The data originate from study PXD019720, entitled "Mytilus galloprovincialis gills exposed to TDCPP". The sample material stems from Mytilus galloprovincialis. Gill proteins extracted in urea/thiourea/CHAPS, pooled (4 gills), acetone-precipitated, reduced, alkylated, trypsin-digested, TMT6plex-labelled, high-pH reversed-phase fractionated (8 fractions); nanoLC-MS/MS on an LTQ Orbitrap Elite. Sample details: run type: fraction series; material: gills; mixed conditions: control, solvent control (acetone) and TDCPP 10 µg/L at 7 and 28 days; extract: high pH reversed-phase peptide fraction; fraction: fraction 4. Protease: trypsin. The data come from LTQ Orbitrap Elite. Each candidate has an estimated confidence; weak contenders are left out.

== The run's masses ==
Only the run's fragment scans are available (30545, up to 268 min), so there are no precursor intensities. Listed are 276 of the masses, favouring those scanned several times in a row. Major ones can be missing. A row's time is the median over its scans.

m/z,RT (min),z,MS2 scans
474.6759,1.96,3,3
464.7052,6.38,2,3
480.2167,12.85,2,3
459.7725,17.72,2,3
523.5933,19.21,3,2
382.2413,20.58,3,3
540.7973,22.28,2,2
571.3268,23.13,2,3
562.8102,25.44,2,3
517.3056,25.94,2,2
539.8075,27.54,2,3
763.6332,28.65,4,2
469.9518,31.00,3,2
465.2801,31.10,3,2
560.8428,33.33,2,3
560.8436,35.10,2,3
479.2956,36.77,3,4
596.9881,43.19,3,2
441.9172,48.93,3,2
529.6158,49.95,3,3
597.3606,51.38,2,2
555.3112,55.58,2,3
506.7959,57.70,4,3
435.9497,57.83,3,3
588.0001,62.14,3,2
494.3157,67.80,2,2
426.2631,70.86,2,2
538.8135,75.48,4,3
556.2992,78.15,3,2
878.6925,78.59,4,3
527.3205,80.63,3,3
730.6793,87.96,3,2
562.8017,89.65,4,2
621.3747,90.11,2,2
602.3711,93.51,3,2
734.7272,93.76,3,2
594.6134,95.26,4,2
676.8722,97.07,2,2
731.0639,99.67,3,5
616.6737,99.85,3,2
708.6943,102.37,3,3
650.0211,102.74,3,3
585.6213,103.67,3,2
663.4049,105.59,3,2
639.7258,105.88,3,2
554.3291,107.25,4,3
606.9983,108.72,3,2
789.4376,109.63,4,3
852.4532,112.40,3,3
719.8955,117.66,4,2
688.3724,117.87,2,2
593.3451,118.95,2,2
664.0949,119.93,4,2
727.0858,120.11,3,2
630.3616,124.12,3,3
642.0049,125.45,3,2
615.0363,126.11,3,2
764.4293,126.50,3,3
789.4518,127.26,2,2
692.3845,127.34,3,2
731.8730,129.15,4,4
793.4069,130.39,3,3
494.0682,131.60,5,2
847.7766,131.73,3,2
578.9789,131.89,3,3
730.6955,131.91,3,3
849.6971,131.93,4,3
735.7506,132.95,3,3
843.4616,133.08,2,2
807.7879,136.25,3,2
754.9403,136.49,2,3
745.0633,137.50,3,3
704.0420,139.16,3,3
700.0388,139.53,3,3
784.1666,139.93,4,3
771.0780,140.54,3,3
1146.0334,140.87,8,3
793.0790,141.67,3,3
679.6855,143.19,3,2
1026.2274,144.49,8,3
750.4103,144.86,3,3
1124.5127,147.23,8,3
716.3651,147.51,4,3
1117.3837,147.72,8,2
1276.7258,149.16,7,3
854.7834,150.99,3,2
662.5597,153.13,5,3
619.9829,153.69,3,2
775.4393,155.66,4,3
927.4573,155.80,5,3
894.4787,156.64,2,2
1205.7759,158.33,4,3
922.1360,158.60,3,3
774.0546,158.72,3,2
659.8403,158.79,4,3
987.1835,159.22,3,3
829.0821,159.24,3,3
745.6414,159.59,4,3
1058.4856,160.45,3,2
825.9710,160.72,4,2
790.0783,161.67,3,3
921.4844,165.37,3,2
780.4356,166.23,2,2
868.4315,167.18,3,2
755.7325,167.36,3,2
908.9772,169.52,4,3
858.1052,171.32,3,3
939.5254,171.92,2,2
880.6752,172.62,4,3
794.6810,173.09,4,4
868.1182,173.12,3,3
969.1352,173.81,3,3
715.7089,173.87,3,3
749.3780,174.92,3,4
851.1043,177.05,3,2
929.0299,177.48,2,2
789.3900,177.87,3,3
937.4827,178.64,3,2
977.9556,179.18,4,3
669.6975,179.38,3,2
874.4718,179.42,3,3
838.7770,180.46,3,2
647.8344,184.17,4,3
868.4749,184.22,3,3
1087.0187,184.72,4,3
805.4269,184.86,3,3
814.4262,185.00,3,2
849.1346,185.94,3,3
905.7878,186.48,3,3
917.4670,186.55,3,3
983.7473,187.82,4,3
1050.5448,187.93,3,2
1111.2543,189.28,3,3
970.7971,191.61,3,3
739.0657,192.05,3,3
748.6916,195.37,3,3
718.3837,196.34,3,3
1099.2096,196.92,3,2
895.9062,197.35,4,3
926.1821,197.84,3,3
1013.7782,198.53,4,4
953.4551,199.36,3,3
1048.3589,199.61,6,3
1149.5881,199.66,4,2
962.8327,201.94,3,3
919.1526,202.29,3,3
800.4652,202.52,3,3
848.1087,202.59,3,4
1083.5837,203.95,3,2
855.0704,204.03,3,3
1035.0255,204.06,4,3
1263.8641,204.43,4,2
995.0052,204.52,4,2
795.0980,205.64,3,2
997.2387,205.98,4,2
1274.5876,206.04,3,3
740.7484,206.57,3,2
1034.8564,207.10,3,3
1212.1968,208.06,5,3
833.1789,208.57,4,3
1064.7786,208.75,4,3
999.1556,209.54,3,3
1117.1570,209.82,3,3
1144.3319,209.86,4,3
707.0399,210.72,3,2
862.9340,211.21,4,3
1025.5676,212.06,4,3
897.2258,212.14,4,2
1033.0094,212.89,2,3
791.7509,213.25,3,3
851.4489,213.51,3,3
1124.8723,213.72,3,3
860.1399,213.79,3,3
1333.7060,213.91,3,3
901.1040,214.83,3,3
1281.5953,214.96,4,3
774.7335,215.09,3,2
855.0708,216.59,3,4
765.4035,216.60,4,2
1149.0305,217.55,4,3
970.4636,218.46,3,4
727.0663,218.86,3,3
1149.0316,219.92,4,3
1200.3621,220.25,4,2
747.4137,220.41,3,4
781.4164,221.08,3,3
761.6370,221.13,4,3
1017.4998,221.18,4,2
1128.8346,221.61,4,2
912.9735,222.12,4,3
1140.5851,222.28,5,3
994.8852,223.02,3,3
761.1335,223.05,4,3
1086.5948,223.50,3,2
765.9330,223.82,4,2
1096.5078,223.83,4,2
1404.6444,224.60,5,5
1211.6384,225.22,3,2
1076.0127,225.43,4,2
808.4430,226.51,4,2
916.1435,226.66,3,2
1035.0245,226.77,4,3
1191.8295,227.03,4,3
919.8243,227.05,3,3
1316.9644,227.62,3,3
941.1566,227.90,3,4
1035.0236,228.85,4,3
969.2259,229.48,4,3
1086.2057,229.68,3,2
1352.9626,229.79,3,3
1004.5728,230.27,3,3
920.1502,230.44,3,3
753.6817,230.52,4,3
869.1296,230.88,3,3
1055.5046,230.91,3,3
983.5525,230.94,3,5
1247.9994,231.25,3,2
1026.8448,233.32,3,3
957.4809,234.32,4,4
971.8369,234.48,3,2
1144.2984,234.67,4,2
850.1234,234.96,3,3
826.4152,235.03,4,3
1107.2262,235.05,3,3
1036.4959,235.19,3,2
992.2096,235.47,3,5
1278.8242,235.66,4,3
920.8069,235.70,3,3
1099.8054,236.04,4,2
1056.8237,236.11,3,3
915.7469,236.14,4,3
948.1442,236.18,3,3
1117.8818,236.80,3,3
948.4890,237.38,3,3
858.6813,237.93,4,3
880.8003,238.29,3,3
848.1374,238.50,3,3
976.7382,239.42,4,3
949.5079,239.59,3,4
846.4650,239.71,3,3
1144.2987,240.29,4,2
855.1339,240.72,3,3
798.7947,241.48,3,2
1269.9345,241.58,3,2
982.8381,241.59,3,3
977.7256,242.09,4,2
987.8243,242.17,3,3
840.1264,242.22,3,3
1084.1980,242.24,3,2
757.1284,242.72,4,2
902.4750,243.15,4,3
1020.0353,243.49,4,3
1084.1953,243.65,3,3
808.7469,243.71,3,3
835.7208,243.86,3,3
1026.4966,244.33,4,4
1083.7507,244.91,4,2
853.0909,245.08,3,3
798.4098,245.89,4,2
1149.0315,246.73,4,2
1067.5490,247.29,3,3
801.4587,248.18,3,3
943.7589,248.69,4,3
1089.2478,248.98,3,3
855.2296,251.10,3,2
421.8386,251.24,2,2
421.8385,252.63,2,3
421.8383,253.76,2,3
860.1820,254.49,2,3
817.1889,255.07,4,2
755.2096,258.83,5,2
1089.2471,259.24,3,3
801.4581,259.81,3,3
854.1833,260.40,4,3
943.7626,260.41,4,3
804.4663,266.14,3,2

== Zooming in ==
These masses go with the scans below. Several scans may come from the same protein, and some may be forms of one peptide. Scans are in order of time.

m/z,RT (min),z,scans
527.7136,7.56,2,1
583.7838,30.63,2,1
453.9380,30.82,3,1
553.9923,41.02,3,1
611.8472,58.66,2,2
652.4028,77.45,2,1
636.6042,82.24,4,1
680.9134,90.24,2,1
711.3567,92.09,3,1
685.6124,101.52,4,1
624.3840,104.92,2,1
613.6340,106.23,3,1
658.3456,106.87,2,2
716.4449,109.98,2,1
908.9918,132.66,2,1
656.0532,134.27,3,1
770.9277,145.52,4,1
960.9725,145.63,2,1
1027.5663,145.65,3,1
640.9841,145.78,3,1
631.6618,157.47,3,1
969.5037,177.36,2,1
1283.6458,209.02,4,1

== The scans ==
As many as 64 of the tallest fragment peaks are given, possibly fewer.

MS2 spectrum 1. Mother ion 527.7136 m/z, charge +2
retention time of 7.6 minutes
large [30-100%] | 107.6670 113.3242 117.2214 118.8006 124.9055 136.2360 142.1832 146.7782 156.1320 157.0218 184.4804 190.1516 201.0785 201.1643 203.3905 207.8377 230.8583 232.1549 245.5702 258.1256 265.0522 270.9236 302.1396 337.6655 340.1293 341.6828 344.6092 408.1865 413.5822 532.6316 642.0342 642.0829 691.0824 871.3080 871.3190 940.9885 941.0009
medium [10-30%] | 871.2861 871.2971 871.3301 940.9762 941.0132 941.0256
Labelled peaks: no ion series assigned
First choice: unidentified

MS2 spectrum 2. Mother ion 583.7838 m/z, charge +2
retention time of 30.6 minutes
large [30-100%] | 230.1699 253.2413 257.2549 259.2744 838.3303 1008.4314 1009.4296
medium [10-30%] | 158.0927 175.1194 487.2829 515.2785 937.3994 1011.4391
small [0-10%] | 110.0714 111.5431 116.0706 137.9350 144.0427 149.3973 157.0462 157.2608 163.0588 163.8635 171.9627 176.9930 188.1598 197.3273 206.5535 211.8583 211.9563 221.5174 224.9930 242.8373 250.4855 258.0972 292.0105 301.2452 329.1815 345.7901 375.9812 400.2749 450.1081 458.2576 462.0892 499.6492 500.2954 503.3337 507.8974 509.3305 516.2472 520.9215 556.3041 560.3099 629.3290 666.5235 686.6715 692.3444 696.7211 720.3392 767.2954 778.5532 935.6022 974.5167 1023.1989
Labelled peaks: 158.0927 (y1-NH3) | 175.1194 (y1) | 230.1699 (intact tag) | 301.2452 (a1) | 400.2749 (b2) | 560.3099 (b3) | 692.3444 (a4) | 720.3392 (b4) | 767.2954 (y7) | 838.3303 (y8)
First choice: [TMT6plex]-VAC[Carbamidomethyl]C[Carbamidomethyl]SAGGR (moderate)

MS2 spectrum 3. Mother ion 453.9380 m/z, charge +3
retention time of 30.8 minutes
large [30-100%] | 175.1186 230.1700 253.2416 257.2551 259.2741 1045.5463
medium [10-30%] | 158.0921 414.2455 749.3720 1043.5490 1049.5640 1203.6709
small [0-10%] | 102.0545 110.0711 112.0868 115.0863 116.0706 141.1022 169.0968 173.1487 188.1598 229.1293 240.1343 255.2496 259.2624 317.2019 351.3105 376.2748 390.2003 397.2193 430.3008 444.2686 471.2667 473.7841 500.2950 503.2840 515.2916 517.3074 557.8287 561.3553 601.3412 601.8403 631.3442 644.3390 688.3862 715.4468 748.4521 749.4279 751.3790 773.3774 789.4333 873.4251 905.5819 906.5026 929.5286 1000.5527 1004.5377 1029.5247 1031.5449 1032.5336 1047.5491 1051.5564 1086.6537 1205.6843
Labelled peaks: 102.0545 (Imm-E) | 112.0868 (Imm-R-NH3) | 158.0921 (y1-NH3) | 175.1186 (y1) | 229.1293 (y2-NH3) | 230.1700 (intact tag) | 397.2193 (y4-NH3) | 414.2455 (y4) | 473.7841 (b4(2+)) | 515.2916 (y5) | 557.8287 (b6(2+)) | 644.3390 (y6) | 773.3774 (y7) | 929.5286 (b4-NH3)
First choice: [TMT6plex]-K[TMT6plex]EETPAAR (very high)

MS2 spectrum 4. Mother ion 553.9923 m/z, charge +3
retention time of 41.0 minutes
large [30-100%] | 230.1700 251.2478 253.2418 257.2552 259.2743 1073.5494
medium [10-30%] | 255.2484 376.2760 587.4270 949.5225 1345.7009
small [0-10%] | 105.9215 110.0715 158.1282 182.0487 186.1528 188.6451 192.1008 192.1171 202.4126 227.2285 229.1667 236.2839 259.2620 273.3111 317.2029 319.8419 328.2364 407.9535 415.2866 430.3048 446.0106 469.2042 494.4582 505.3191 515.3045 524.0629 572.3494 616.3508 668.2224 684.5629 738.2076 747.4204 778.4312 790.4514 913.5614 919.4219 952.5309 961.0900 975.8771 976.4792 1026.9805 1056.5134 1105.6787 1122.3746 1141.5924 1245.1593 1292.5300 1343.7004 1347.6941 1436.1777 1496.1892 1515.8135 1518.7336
Labelled peaks: 188.6451 (y1(2+)) | 230.1700 (intact tag) | 376.2760 (y1) | 505.3191 (y2) | 587.4270 (b1) | 616.3508 (y3-NH3) | 747.4204 (y4) | 913.5614 (b4) | 976.4792 (y6) | 1056.5134 (y7-NH3) | 1073.5494 (y7)
First choice: [TMT6plex]-K[TMT6plex]PNDNQEK[TMT6plex] (high)

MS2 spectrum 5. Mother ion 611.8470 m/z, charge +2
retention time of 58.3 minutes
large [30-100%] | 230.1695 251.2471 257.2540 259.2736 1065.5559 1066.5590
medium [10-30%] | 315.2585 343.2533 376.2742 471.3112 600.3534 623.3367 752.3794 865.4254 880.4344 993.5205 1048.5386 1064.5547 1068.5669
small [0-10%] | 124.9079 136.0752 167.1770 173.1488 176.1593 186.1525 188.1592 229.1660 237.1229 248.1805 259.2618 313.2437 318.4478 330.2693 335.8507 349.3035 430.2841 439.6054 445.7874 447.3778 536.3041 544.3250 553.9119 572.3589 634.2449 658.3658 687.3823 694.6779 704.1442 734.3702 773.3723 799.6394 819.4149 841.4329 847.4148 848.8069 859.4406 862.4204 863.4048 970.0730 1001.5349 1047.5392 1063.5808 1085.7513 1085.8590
Labelled peaks: 230.1695 (intact tag) | 315.2585 (a1) | 343.2533 (b1) | 376.2742 (y1) | 430.2841 (a2) | 536.3041 (y2) | 572.3589 (a4) | 600.3534 (b4) | 623.3367 (y3) | 687.3823 (b5) | 819.4149 (a6) | 847.4148 (b6) | 862.4204 (y6-H2O) | 863.4048 (y6-NH3) | 880.4344 (y6)
First choice: [TMT6plex]-LN[Deamidated]AASC[Carbamidomethyl]K[TMT6plex] (very low)

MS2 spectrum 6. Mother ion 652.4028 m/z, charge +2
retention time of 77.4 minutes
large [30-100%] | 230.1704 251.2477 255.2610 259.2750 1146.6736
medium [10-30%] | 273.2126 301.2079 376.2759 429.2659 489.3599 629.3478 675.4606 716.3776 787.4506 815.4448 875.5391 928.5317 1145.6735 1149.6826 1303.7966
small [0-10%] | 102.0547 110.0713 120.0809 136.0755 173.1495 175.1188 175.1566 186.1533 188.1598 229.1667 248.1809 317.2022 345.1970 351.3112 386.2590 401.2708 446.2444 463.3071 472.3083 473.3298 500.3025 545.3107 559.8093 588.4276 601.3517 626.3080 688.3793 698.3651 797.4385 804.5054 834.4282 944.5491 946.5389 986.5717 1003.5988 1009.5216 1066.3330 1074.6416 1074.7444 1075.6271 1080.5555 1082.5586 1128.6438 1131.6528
Labelled peaks: 102.0547 (Imm-E) | 230.1704 (intact tag) | 273.2126 (a1) | 301.2079 (b1) | 376.2759 (y1) | 401.2708 (a2) | 429.2659 (b2) | 472.3083 (a3) | 489.3599 (y2) | 500.3025 (b3) | 588.4276 (y3) | 601.3517 (a4) | 629.3478 (b4) | 675.4606 (y4) | 688.3793 (a5) | 698.3651 (b5-H2O) | 716.3776 (b5) | 787.4506 (a6) | 797.4385 (b6-H2O) | 804.5054 (y5) | 815.4448 (b6) | 875.5391 (y6) | 928.5317 (b7) | 986.5717 (y7-NH3) | 1003.5988 (y7) | 1303.7966 (p)
First choice: [TMT6plex]-AQAESVIK[TMT6plex] (very high)

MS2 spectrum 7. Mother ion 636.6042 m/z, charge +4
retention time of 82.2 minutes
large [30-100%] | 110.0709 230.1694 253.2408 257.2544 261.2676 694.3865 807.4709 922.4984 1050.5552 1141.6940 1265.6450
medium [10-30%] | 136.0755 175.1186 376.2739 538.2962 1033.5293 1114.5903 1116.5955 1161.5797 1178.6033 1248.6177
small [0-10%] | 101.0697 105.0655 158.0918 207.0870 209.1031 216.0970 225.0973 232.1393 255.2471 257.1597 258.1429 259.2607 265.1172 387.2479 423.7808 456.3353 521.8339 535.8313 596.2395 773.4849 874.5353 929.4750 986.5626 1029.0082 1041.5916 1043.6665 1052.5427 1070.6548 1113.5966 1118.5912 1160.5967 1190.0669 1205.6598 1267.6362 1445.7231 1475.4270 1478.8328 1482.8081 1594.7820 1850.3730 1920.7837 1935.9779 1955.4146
Labelled peaks: 101.0697 (Imm-Q) | 110.0709 (Imm-H) | 136.0755 (Imm-Y) | 158.0918 (y1-NH3) | 175.1186 (y1) | 207.0870 (internal HS-H2O) | 209.1031 (internal AH) | 216.0970 (internal SQ) | 225.0973 (internal HS) | 230.1694 (intact tag) | 257.1597 (y2-NH3) | 258.1429 (internal GVT) | 265.1172 (internal TY) | 387.2479 (b3(2+)) | 535.8313 (b6(2+)) | 538.2962 (y4) | 694.3865 (y6) | 773.4849 (b3) | 807.4709 (y7) | 874.5353 (b4) | 922.4984 (y8) | 1033.5293 (y9-NH3) | 1050.5552 (y9) | 1070.6548 (b6) | 1141.6940 (b7) | 1160.5967 (y10-H2O) | 1161.5797 (y10-NH3) | 1178.6033 (y10) | 1248.6177 (y11-NH3) | 1265.6450 (y11)
First choice: [TMT6plex]-K[TMT6plex]ADTPVAHSQQDIGVTYVR (very high)

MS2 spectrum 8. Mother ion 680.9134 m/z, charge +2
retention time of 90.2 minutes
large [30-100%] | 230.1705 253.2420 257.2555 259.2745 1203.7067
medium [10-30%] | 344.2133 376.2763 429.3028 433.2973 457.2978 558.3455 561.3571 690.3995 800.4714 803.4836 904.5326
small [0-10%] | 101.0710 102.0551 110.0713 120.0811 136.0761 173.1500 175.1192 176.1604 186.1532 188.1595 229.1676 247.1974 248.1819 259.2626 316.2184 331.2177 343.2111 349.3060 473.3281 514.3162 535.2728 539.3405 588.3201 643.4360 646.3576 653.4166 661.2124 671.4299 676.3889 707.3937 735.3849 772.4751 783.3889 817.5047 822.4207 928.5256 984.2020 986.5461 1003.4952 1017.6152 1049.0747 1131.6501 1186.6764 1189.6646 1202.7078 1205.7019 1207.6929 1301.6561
Labelled peaks: 101.0710 (Imm-Q) | 102.0551 (Imm-E) | 230.1705 (intact tag) | 316.2184 (a1) | 344.2133 (b1) | 376.2763 (y1) | 429.3028 (a2) | 433.2973 (y2) | 457.2978 (b2) | 558.3455 (b3) | 561.3571 (y3) | 643.4360 (a4) | 653.4166 (b4-H2O) | 671.4299 (b4) | 690.3995 (y4) | 772.4751 (a5) | 800.4714 (b5) | 803.4836 (y5) | 904.5326 (y6) | 928.5256 (b6) | 1017.6152 (y7)
First choice: [TMT6plex]-NITLEQGK[TMT6plex] (very high)

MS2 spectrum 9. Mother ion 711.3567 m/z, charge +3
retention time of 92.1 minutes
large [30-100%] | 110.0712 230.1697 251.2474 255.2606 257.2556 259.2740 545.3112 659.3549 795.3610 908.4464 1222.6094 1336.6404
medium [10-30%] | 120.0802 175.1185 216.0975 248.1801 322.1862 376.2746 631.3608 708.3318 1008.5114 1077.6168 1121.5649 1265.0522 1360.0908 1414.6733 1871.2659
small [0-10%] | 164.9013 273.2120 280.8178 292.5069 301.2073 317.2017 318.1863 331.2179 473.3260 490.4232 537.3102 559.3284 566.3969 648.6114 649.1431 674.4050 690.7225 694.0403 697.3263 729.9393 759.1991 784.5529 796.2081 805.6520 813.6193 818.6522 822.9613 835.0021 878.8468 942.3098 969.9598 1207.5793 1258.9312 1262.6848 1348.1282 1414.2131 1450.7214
Labelled peaks: 110.0712 (Imm-H) | 120.0802 (Imm-F) | 175.1185 (y1) | 216.0975 (internal NT) | 230.1697 (intact tag) | 317.2017 (b1) | 322.1862 (y2) | 545.3112 (b3) | 631.3608 (a4) | 659.3549 (b4) | 708.3318 (y5) | 795.3610 (y6) | 908.4464 (y7) | 1121.5649 (y9) | 1207.5793 (b9-NH3) | 1222.6094 (y10) | 1336.6404 (y11)
First choice: [TMT6plex]-SIDNHNTNVISQEEFR (very high)

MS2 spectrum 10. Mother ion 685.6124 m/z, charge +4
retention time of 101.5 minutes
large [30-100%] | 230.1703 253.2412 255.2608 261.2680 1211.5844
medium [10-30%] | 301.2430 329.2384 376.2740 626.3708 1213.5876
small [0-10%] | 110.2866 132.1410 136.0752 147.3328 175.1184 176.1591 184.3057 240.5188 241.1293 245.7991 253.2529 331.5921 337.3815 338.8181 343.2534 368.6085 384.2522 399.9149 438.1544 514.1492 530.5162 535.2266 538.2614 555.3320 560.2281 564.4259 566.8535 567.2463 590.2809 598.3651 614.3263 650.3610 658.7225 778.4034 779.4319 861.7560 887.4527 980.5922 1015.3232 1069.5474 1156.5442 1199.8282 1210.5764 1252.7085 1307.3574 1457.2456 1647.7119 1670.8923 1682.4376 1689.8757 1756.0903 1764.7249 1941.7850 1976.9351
Labelled peaks: 230.1703 (intact tag) | 301.2430 (a1) | 329.2384 (b1) | 376.2740 (y1) | 555.3320 (b3) | 626.3708 (b4) | 980.5922 (y4)
First choice: [TMT6plex]-VPEATRDEMETAAESC[Carbamidomethyl]K[TMT6plex]K[TMT6plex] (high)

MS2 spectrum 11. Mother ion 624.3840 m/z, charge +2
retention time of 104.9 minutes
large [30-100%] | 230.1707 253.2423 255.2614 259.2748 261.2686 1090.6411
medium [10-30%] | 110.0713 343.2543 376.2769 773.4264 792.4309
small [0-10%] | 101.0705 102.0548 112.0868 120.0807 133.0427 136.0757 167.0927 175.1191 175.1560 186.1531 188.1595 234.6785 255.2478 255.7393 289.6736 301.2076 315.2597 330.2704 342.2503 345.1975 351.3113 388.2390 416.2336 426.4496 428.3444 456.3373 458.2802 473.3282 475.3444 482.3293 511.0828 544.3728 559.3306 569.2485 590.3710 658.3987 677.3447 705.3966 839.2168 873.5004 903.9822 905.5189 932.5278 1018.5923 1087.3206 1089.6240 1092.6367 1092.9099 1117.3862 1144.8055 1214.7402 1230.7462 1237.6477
Labelled peaks: 230.1707 (intact tag) | 315.2597 (a1) | 343.2543 (b1) | 376.2769 (y1) | 428.3444 (a2) | 456.3373 (b2) | 475.3444 (y2) | 590.3710 (y3) | 658.3987 (b4) | 705.3966 (y4) | 773.4264 (b5) | 792.4309 (y5) | 905.5189 (y6)
First choice: [TMT6plex]-LISDDVK[TMT6plex] (very high)

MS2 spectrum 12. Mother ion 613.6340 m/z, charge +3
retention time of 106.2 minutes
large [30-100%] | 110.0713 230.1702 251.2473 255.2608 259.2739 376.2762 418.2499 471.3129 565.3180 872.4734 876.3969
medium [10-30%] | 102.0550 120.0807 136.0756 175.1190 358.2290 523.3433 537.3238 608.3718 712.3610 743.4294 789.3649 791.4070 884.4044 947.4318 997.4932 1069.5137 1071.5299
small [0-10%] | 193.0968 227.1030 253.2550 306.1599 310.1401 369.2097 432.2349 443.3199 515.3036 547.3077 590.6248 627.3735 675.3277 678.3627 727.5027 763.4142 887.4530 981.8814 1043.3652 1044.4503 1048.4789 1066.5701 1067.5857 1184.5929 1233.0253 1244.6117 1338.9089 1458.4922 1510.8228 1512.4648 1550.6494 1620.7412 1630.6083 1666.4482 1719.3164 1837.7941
Labelled peaks: 102.0550 (Imm-E) | 120.0807 (Imm-F) | 175.1190 (y1) | 230.1702 (intact tag) | 418.2499 (b2) | 432.2349 (y3) | 537.3238 (a3) | 547.3077 (b3-H2O) | 565.3180 (b3) | 763.4142 (a5) | 789.3649 (y6) | 791.4070 (b5) | 876.3969 (y7) | 947.4318 (y8) | 1048.4789 (y9)
First choice: [TMT6plex]-STFPETASNNEWAR (very high)

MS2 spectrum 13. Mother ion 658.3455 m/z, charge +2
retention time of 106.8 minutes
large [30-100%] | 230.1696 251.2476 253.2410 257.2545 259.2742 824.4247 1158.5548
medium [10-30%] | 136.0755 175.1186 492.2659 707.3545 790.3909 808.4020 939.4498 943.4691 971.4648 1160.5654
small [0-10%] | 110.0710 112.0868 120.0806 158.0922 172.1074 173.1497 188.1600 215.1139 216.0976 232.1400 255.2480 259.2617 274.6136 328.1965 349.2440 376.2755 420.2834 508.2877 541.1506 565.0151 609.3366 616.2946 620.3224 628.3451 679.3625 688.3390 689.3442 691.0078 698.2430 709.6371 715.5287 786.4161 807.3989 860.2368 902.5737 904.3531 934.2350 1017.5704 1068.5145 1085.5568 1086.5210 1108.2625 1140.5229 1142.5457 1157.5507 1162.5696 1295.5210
Labelled peaks: 112.0868 (Imm-R-NH3) | 120.0806 (Imm-F) | 136.0755 (Imm-Y) | 158.0922 (y1-NH3) | 175.1186 (y1) | 215.1139 (y2-NH3) | 230.1696 (intact tag) | 232.1400 (y2) | 328.1965 (y3-NH3) | 349.2440 (a1) | 492.2659 (b2) | 508.2877 (y4) | 609.3366 (y5) | 620.3224 (b3) | 679.3625 (a4) | 689.3442 (b4-H2O) | 707.3545 (b4) | 790.3909 (b5-H2O) | 807.3989 (y7-NH3) | 808.4020 (b5) | 824.4247 (y7) | 939.4498 (y8) | 943.4691 (a6) | 971.4648 (b6)
First choice: [TMT6plex]-FDQSTYLGR (very high)

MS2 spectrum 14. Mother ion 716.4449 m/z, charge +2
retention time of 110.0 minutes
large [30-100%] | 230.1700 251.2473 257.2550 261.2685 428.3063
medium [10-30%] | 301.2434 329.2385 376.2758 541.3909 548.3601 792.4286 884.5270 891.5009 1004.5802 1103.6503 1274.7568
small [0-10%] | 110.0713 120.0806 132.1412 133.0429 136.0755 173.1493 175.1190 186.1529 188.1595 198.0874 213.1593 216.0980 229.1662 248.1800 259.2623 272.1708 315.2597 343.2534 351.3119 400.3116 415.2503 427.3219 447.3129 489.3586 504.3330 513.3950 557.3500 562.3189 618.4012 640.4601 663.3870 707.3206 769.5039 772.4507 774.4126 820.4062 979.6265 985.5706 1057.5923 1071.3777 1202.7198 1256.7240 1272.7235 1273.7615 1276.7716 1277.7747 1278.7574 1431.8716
Labelled peaks: 230.1700 (intact tag) | 301.2434 (a1) | 329.2385 (b1) | 376.2758 (y1) | 400.3116 (a2) | 428.3063 (b2) | 447.3129 (y2) | 513.3950 (a3) | 541.3909 (b3) | 548.3601 (y3) | 640.4601 (b4) | 663.3870 (y4) | 769.5039 (b5) | 774.4126 (y5-H2O) | 792.4286 (y5) | 884.5270 (b6) | 891.5009 (y6) | 985.5706 (b7) | 1004.5802 (y7) | 1103.6503 (y8)
First choice: [TMT6plex]-VVIVEDTAK[TMT6plex] (very high)

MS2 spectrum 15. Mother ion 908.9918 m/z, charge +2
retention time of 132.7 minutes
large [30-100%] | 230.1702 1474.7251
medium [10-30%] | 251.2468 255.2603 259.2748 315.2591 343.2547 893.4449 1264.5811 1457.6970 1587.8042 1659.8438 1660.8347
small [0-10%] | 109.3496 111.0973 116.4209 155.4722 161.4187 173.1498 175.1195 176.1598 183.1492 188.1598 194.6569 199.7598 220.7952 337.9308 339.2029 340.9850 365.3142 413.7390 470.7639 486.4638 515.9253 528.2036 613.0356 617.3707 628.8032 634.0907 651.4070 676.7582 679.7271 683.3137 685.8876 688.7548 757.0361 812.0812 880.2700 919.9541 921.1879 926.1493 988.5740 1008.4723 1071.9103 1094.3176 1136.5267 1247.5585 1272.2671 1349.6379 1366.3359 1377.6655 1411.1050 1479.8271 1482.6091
Labelled peaks: 175.1195 (y1) | 230.1702 (intact tag) | 315.2591 (a1) | 339.2029 (internal PIQ) | 343.2547 (b1) | 893.4449 (y7) | 1008.4723 (y8) | 1136.5267 (y9) | 1247.5585 (y10-NH3) | 1264.5811 (y10) | 1377.6655 (y11) | 1457.6970 (y12-NH3) | 1474.7251 (y12)
First choice: [TMT6plex]-IPIQQDNLSFQER (very high)

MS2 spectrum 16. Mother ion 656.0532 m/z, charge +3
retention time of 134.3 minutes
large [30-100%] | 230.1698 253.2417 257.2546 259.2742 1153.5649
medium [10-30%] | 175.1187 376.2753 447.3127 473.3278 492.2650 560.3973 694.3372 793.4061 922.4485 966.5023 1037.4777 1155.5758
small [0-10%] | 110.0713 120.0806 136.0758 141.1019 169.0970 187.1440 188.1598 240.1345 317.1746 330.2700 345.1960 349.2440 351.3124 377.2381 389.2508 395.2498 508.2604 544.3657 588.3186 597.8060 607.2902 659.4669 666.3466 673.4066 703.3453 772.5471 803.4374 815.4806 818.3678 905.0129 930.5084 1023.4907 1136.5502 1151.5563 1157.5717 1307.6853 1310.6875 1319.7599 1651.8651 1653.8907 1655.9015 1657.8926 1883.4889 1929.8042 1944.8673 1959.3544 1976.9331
Labelled peaks: 120.0806 (Imm-F) | 230.1698 (intact tag) | 349.2440 (a1) | 376.2753 (y1) | 377.2381 (b1) | 447.3127 (y2) | 492.2650 (b2) | 560.3973 (y3) | 597.8060 (b6(2+)) | 607.2902 (b3) | 659.4669 (y4) | 772.5471 (y5) | 1307.6853 (b7)
First choice: [TMT6plex]-FN[Deamidated]DK[TMT6plex]DDIVIAK[TMT6plex] (high)

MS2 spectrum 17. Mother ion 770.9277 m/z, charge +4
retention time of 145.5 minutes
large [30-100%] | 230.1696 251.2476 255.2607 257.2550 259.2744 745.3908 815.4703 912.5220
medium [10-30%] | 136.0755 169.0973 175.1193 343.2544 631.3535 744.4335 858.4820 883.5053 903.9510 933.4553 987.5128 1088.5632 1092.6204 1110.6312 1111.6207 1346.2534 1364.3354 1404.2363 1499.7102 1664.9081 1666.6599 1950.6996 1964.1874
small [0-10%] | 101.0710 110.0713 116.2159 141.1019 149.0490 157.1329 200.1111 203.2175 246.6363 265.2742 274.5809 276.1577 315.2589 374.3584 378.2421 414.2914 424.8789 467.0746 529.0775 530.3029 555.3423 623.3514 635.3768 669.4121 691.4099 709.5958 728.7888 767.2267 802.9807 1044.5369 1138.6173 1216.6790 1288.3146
Labelled peaks: 101.0710 (Imm-Q) | 175.1193 (y1) | 230.1696 (intact tag) | 315.2589 (a1) | 343.2544 (b1) | 414.2914 (b2) | 530.3029 (y4) | 631.3535 (y5) | 669.4121 (internal PK[TMT6plex]VD) | 744.4335 (y6) | 745.3908 (b5) | 815.4703 (y7) | 858.4820 (b6) | 883.5053 (internal PK[TMT6plex]VDVD) | 912.5220 (y8) | 987.5128 (b7) | 1088.5632 (b8) | 1092.6204 (y10-H2O) | 1110.6312 (y10) | 1216.6790 (b19-H2O(2+))
First choice: [TMT6plex]-IASEDIETPK[TMT6plex]VDVDPTPALTVQQR (very high)

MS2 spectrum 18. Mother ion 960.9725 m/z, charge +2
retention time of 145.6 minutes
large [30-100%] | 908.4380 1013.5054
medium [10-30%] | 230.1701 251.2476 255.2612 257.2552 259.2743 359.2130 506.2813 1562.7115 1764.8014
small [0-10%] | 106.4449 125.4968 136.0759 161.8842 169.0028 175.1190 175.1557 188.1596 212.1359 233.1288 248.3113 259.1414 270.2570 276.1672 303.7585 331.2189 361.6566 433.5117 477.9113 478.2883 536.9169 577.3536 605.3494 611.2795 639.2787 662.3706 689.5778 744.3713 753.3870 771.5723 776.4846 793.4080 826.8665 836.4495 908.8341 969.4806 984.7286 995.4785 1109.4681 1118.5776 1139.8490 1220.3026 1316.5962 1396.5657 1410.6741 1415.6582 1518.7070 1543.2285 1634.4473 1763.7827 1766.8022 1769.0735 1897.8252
Labelled peaks: 136.0759 (Imm-Y) | 175.1190 (y1) | 230.1701 (intact tag) | 259.1414 (y2-NH3) | 276.1672 (y2) | 331.2189 (a1) | 359.2130 (b1) | 478.2883 (a2) | 506.2813 (b2) | 577.3536 (a3) | 605.3494 (b3) | 639.2787 (internal PYGTGY) | 662.3706 (b4) | 753.3870 (y7) | 793.4080 (b5) | 908.4380 (b6) | 1013.5054 (y9) | 1316.5962 (y12) | 1415.6582 (y13)
First choice: [TMT6plex]-EFVGMDPYGTGYVTR (very high)

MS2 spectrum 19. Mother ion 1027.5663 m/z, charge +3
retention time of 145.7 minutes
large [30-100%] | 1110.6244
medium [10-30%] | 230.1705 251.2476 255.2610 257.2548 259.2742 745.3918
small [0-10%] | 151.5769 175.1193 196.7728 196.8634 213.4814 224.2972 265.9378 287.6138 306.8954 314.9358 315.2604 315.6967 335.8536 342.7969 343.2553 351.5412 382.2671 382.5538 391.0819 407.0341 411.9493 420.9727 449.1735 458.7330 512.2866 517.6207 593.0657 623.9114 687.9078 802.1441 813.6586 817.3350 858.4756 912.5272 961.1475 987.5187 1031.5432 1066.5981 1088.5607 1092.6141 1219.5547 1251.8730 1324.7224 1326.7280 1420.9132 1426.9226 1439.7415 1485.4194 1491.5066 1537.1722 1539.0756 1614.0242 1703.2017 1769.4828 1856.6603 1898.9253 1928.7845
Same neutral mass as scan 17, in a different charge state and at about the same time. Shared peaks include that scan's b1, b5, b6, b7, b8, y1, y8 and y10.
Labelled peaks: 175.1193 (y1) | 230.1705 (intact tag) | 315.2604 (a1) | 343.2553 (b1) | 745.3918 (b5) | 858.4756 (b6) | 912.5272 (y8) | 987.5187 (b7) | 1088.5607 (b8) | 1092.6141 (y10-H2O) | 1110.6244 (y10) | 1324.7224 (y12) | 1439.7415 (y13)
First choice: [TMT6plex]-IASEDIETPK[TMT6plex]VDVDPTPALTVQQR (high)

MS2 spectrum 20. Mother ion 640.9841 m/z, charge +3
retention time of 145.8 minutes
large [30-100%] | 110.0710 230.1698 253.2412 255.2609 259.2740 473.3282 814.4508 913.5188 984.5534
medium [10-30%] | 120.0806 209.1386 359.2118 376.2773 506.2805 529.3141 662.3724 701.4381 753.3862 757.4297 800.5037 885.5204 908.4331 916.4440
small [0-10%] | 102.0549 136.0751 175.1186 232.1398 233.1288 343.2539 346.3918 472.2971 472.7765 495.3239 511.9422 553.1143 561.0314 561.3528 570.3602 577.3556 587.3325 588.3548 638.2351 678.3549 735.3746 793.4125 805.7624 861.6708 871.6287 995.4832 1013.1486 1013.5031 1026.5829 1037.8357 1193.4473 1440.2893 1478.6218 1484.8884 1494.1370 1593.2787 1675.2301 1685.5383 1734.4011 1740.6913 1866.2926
The same neutral mass as scan 18, at another charge and at about the same time. Shared peaks include that scan's b1, b2, b4, b5, b6, y1, y7 and y9.
Labelled peaks: 102.0549 (Imm-E) | 120.0806 (Imm-F) | 136.0751 (Imm-Y) | 175.1186 (y1) | 230.1698 (intact tag) | 359.2118 (b1) | 506.2805 (b2) | 577.3556 (a3) | 587.3325 (b3-H2O) | 662.3724 (b4) | 678.3549 (y6-H2O) | 735.3746 (y7-H2O) | 753.3862 (y7) | 793.4125 (b5) | 908.4331 (b6) | 916.4440 (y8) | 995.4832 (y9-H2O) | 1013.5031 (y9)
First choice: [TMT6plex]-EFVGMDPYGTGYVTR (very high)
Probably mixed in: [TMT6plex]-LEGIDGVAHVIDPK[TMT6plex]/3 at m/z 641.04, with 376.2773 (y1) | 472.2971 (b2) | 473.3282 (y2) | 529.3141 (b3) | 588.3548 (y3) | 701.4381 (y4) | 757.4297 (b5) | 800.5037 (y5) | 814.4508 (b6) | 913.5188 (b7) | 984.5534 (b8)

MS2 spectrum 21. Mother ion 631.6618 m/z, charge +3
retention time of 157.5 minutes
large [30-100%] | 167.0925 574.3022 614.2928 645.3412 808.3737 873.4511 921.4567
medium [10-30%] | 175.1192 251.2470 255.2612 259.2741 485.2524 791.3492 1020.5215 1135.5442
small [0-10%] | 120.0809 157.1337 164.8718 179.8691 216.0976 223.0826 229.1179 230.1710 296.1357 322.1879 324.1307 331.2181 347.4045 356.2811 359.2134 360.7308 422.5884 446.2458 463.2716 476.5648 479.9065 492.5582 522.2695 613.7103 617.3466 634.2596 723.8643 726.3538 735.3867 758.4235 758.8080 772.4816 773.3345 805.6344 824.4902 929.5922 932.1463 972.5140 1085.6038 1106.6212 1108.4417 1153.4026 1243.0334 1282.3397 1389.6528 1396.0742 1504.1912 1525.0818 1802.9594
Labelled peaks: 120.0809 (Imm-F) | 175.1192 (y1) | 216.0976 (internal SQ) | 229.1179 (internal LD) | 230.1710 (intact tag) | 296.1357 (internal H[Carbamidomethyl]E-CO) | 322.1879 (y2) | 324.1307 (internal H[Carbamidomethyl]E) | 331.2181 (a1) | 359.2134 (b1) | 446.2458 (b2) | 485.2524 (y3) | 522.2695 (internal DVLH[Carbamidomethyl]) | 574.3022 (b3) | 614.2928 (y4) | 617.3466 (a4) | 634.2596 (internal H[Carbamidomethyl]EYF) | 645.3412 (b4) | 758.4235 (b5) | 791.3492 (y5-NH3) | 808.3737 (y5) | 873.4511 (b6) | 921.4567 (y6) | 972.5140 (b7) | 1020.5215 (y7) | 1085.6038 (b8) | 1135.5442 (y8)
First choice: [TMT6plex]-ESQALDVLH[Carbamidomethyl]EYFR (moderate)

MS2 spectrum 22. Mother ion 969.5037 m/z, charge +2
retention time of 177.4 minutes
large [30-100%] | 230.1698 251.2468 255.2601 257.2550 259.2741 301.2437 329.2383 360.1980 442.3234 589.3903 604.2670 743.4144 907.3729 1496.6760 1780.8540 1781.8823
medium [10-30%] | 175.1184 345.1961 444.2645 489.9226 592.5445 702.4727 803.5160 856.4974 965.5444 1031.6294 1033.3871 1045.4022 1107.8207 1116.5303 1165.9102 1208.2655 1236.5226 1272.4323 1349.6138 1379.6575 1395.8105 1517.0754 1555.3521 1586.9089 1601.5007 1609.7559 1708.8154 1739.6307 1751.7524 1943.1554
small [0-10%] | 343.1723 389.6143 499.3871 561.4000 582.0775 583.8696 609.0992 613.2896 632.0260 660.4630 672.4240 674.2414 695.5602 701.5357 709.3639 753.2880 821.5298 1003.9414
Labelled peaks: 175.1184 (y1) | 230.1698 (intact tag) | 301.2437 (a1) | 329.2383 (b1) | 343.1723 (y3-NH3) | 360.1980 (y3) | 442.3234 (b2) | 561.4000 (a3) | 589.3903 (b3) | 604.2670 (y5) | 702.4727 (b4) | 803.5160 (b5) | 907.3729 (y8) | 1031.6294 (b7) | 1236.5226 (y11) | 1349.6138 (y12) | 1496.6760 (y13) | 1609.7559 (y14)
First choice: [TMT6plex]-VLFITLDTSDEDNAR (very high)

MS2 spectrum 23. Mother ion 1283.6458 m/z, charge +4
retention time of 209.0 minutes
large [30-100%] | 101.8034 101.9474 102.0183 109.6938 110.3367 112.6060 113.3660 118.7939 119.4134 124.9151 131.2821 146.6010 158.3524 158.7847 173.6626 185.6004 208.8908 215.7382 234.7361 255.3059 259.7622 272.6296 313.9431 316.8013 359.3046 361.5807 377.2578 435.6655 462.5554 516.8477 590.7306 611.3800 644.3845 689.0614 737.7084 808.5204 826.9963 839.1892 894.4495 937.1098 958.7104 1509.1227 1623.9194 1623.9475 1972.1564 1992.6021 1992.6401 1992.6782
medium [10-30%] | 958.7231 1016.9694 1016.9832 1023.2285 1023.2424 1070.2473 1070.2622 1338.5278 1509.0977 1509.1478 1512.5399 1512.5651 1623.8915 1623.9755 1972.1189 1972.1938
Labelled peaks: no ion series assigned
First choice: unidentified

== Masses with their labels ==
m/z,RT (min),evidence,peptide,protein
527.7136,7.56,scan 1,no label,-
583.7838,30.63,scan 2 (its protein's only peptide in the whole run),[TMT6plex]-VAC[Carbamidomethyl]C[Carbamidomethyl]SAGGR (uncertain),"Fibronectin type-III domain-containing protein (A0A8B6CPP7), if the peptide is right (rests on one peptide)"
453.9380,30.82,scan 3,[TMT6plex]-K[TMT6plex]EETPAAR,Protein disulfide-isomerase (A0A8B6EJ02)
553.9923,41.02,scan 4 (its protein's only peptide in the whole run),[TMT6plex]-K[TMT6plex]PNDNQEK[TMT6plex],mitogen-activated protein kinase kinase (A0A0C5PTA2) (rests on one peptide)
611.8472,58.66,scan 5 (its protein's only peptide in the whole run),[TMT6plex]-LN[Deamidated]AASC[Carbamidomethyl]K[TMT6plex] (only a guess),"Stimulator of interferon protein 1 (A0A0C5Q4H8), if the peptide is right (rests on one peptide)"
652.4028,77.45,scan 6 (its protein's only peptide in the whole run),[TMT6plex]-AQAESVIK[TMT6plex],Cilia- and flagella-associated protein 206 (A0A8B6GA24) (rests on one peptide)
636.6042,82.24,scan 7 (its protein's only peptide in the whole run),[TMT6plex]-K[TMT6plex]ADTPVAHSQQDIGVTYVR,Short-chain collagen C4-like (A0A8B6FVX1) (rests on one peptide)
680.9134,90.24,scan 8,[TMT6plex]-NITLEQGK[TMT6plex],Aldehyde dehydrogenase domain-containing protein (A0A8B6EUV2)
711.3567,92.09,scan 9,[TMT6plex]-SIDNHNTNVISQEEFR,EF-hand domain-containing protein (A0A8B6BEK1)
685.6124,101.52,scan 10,[TMT6plex]-VPEATRDEMETAAESC[Carbamidomethyl]K[TMT6plex]K[TMT6plex],Aldehyde dehydrogenase domain-containing protein (A0A8B6EUV2)
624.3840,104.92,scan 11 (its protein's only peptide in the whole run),[TMT6plex]-LISDDVK[TMT6plex],Vacuolar protein sorting-associated protein 29 (A0A8B6H0D6) (rests on one peptide)
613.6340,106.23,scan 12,[TMT6plex]-STFPETASNNEWAR,26S proteasome regulatory subunit RPN3 (A0A8B6GHX0)
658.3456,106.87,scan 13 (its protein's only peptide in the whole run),[TMT6plex]-FDQSTYLGR,Sidoreflexin (A0A8B6FBT1) (rests on one peptide)
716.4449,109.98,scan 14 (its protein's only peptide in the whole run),[TMT6plex]-VVIVEDTAK[TMT6plex],Uncharacterized protein (A0A3L5TSQ3) (rests on one peptide)
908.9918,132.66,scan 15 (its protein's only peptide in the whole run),[TMT6plex]-IPIQQDNLSFQER,SHSP domain-containing protein (A0A8B6ETN9) (rests on one peptide)
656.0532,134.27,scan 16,[TMT6plex]-FN[Deamidated]DK[TMT6plex]DDIVIAK[TMT6plex],Protein disulfide-isomerase (A0A8B6EJ02)
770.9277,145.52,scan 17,[TMT6plex]-IASEDIETPK[TMT6plex]VDVDPTPALTVQQR,protein-tyrosine-phosphatase (A0A8B6H169)
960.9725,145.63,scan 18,[TMT6plex]-EFVGMDPYGTGYVTR,EF-hand domain-containing protein (A0A8B6BEK1)
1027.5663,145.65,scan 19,[TMT6plex]-IASEDIETPK[TMT6plex]VDVDPTPALTVQQR,protein-tyrosine-phosphatase (A0A8B6H169)
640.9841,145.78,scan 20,[TMT6plex]-EFVGMDPYGTGYVTR,EF-hand domain-containing protein (A0A8B6BEK1)
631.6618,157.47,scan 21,[TMT6plex]-ESQALDVLH[Carbamidomethyl]EYFR (uncertain),"40S ribosomal protein S12 (A0A8B6D961), if the peptide is right"
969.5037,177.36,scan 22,[TMT6plex]-VLFITLDTSDEDNAR,Protein disulfide-isomerase (A0A8B6EJ02)
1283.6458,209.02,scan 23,no label,-

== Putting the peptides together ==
- Scans 3, 16 and 22: 3 peptides of Protein disulfide-isomerase (MGAL_10B011470, A0A8B6EJ02). These scans cover residues 282-296, 305-312 and 410-420 of its 497 residues.
- Scans 8 and 10: 2 peptides of Aldehyde dehydrogenase domain-containing protein (MGAL_10B070901, A0A8B6EUV2). These scans cover residues 63-80 and 114-121 of its 136 residues.
- Scans 9, 18 and 20: 2 peptides of EF-hand domain-containing protein (MGAL_10B044847, A0A8B6BEK1). These scans cover residues 519-534 and 764-778 of its 948 residues.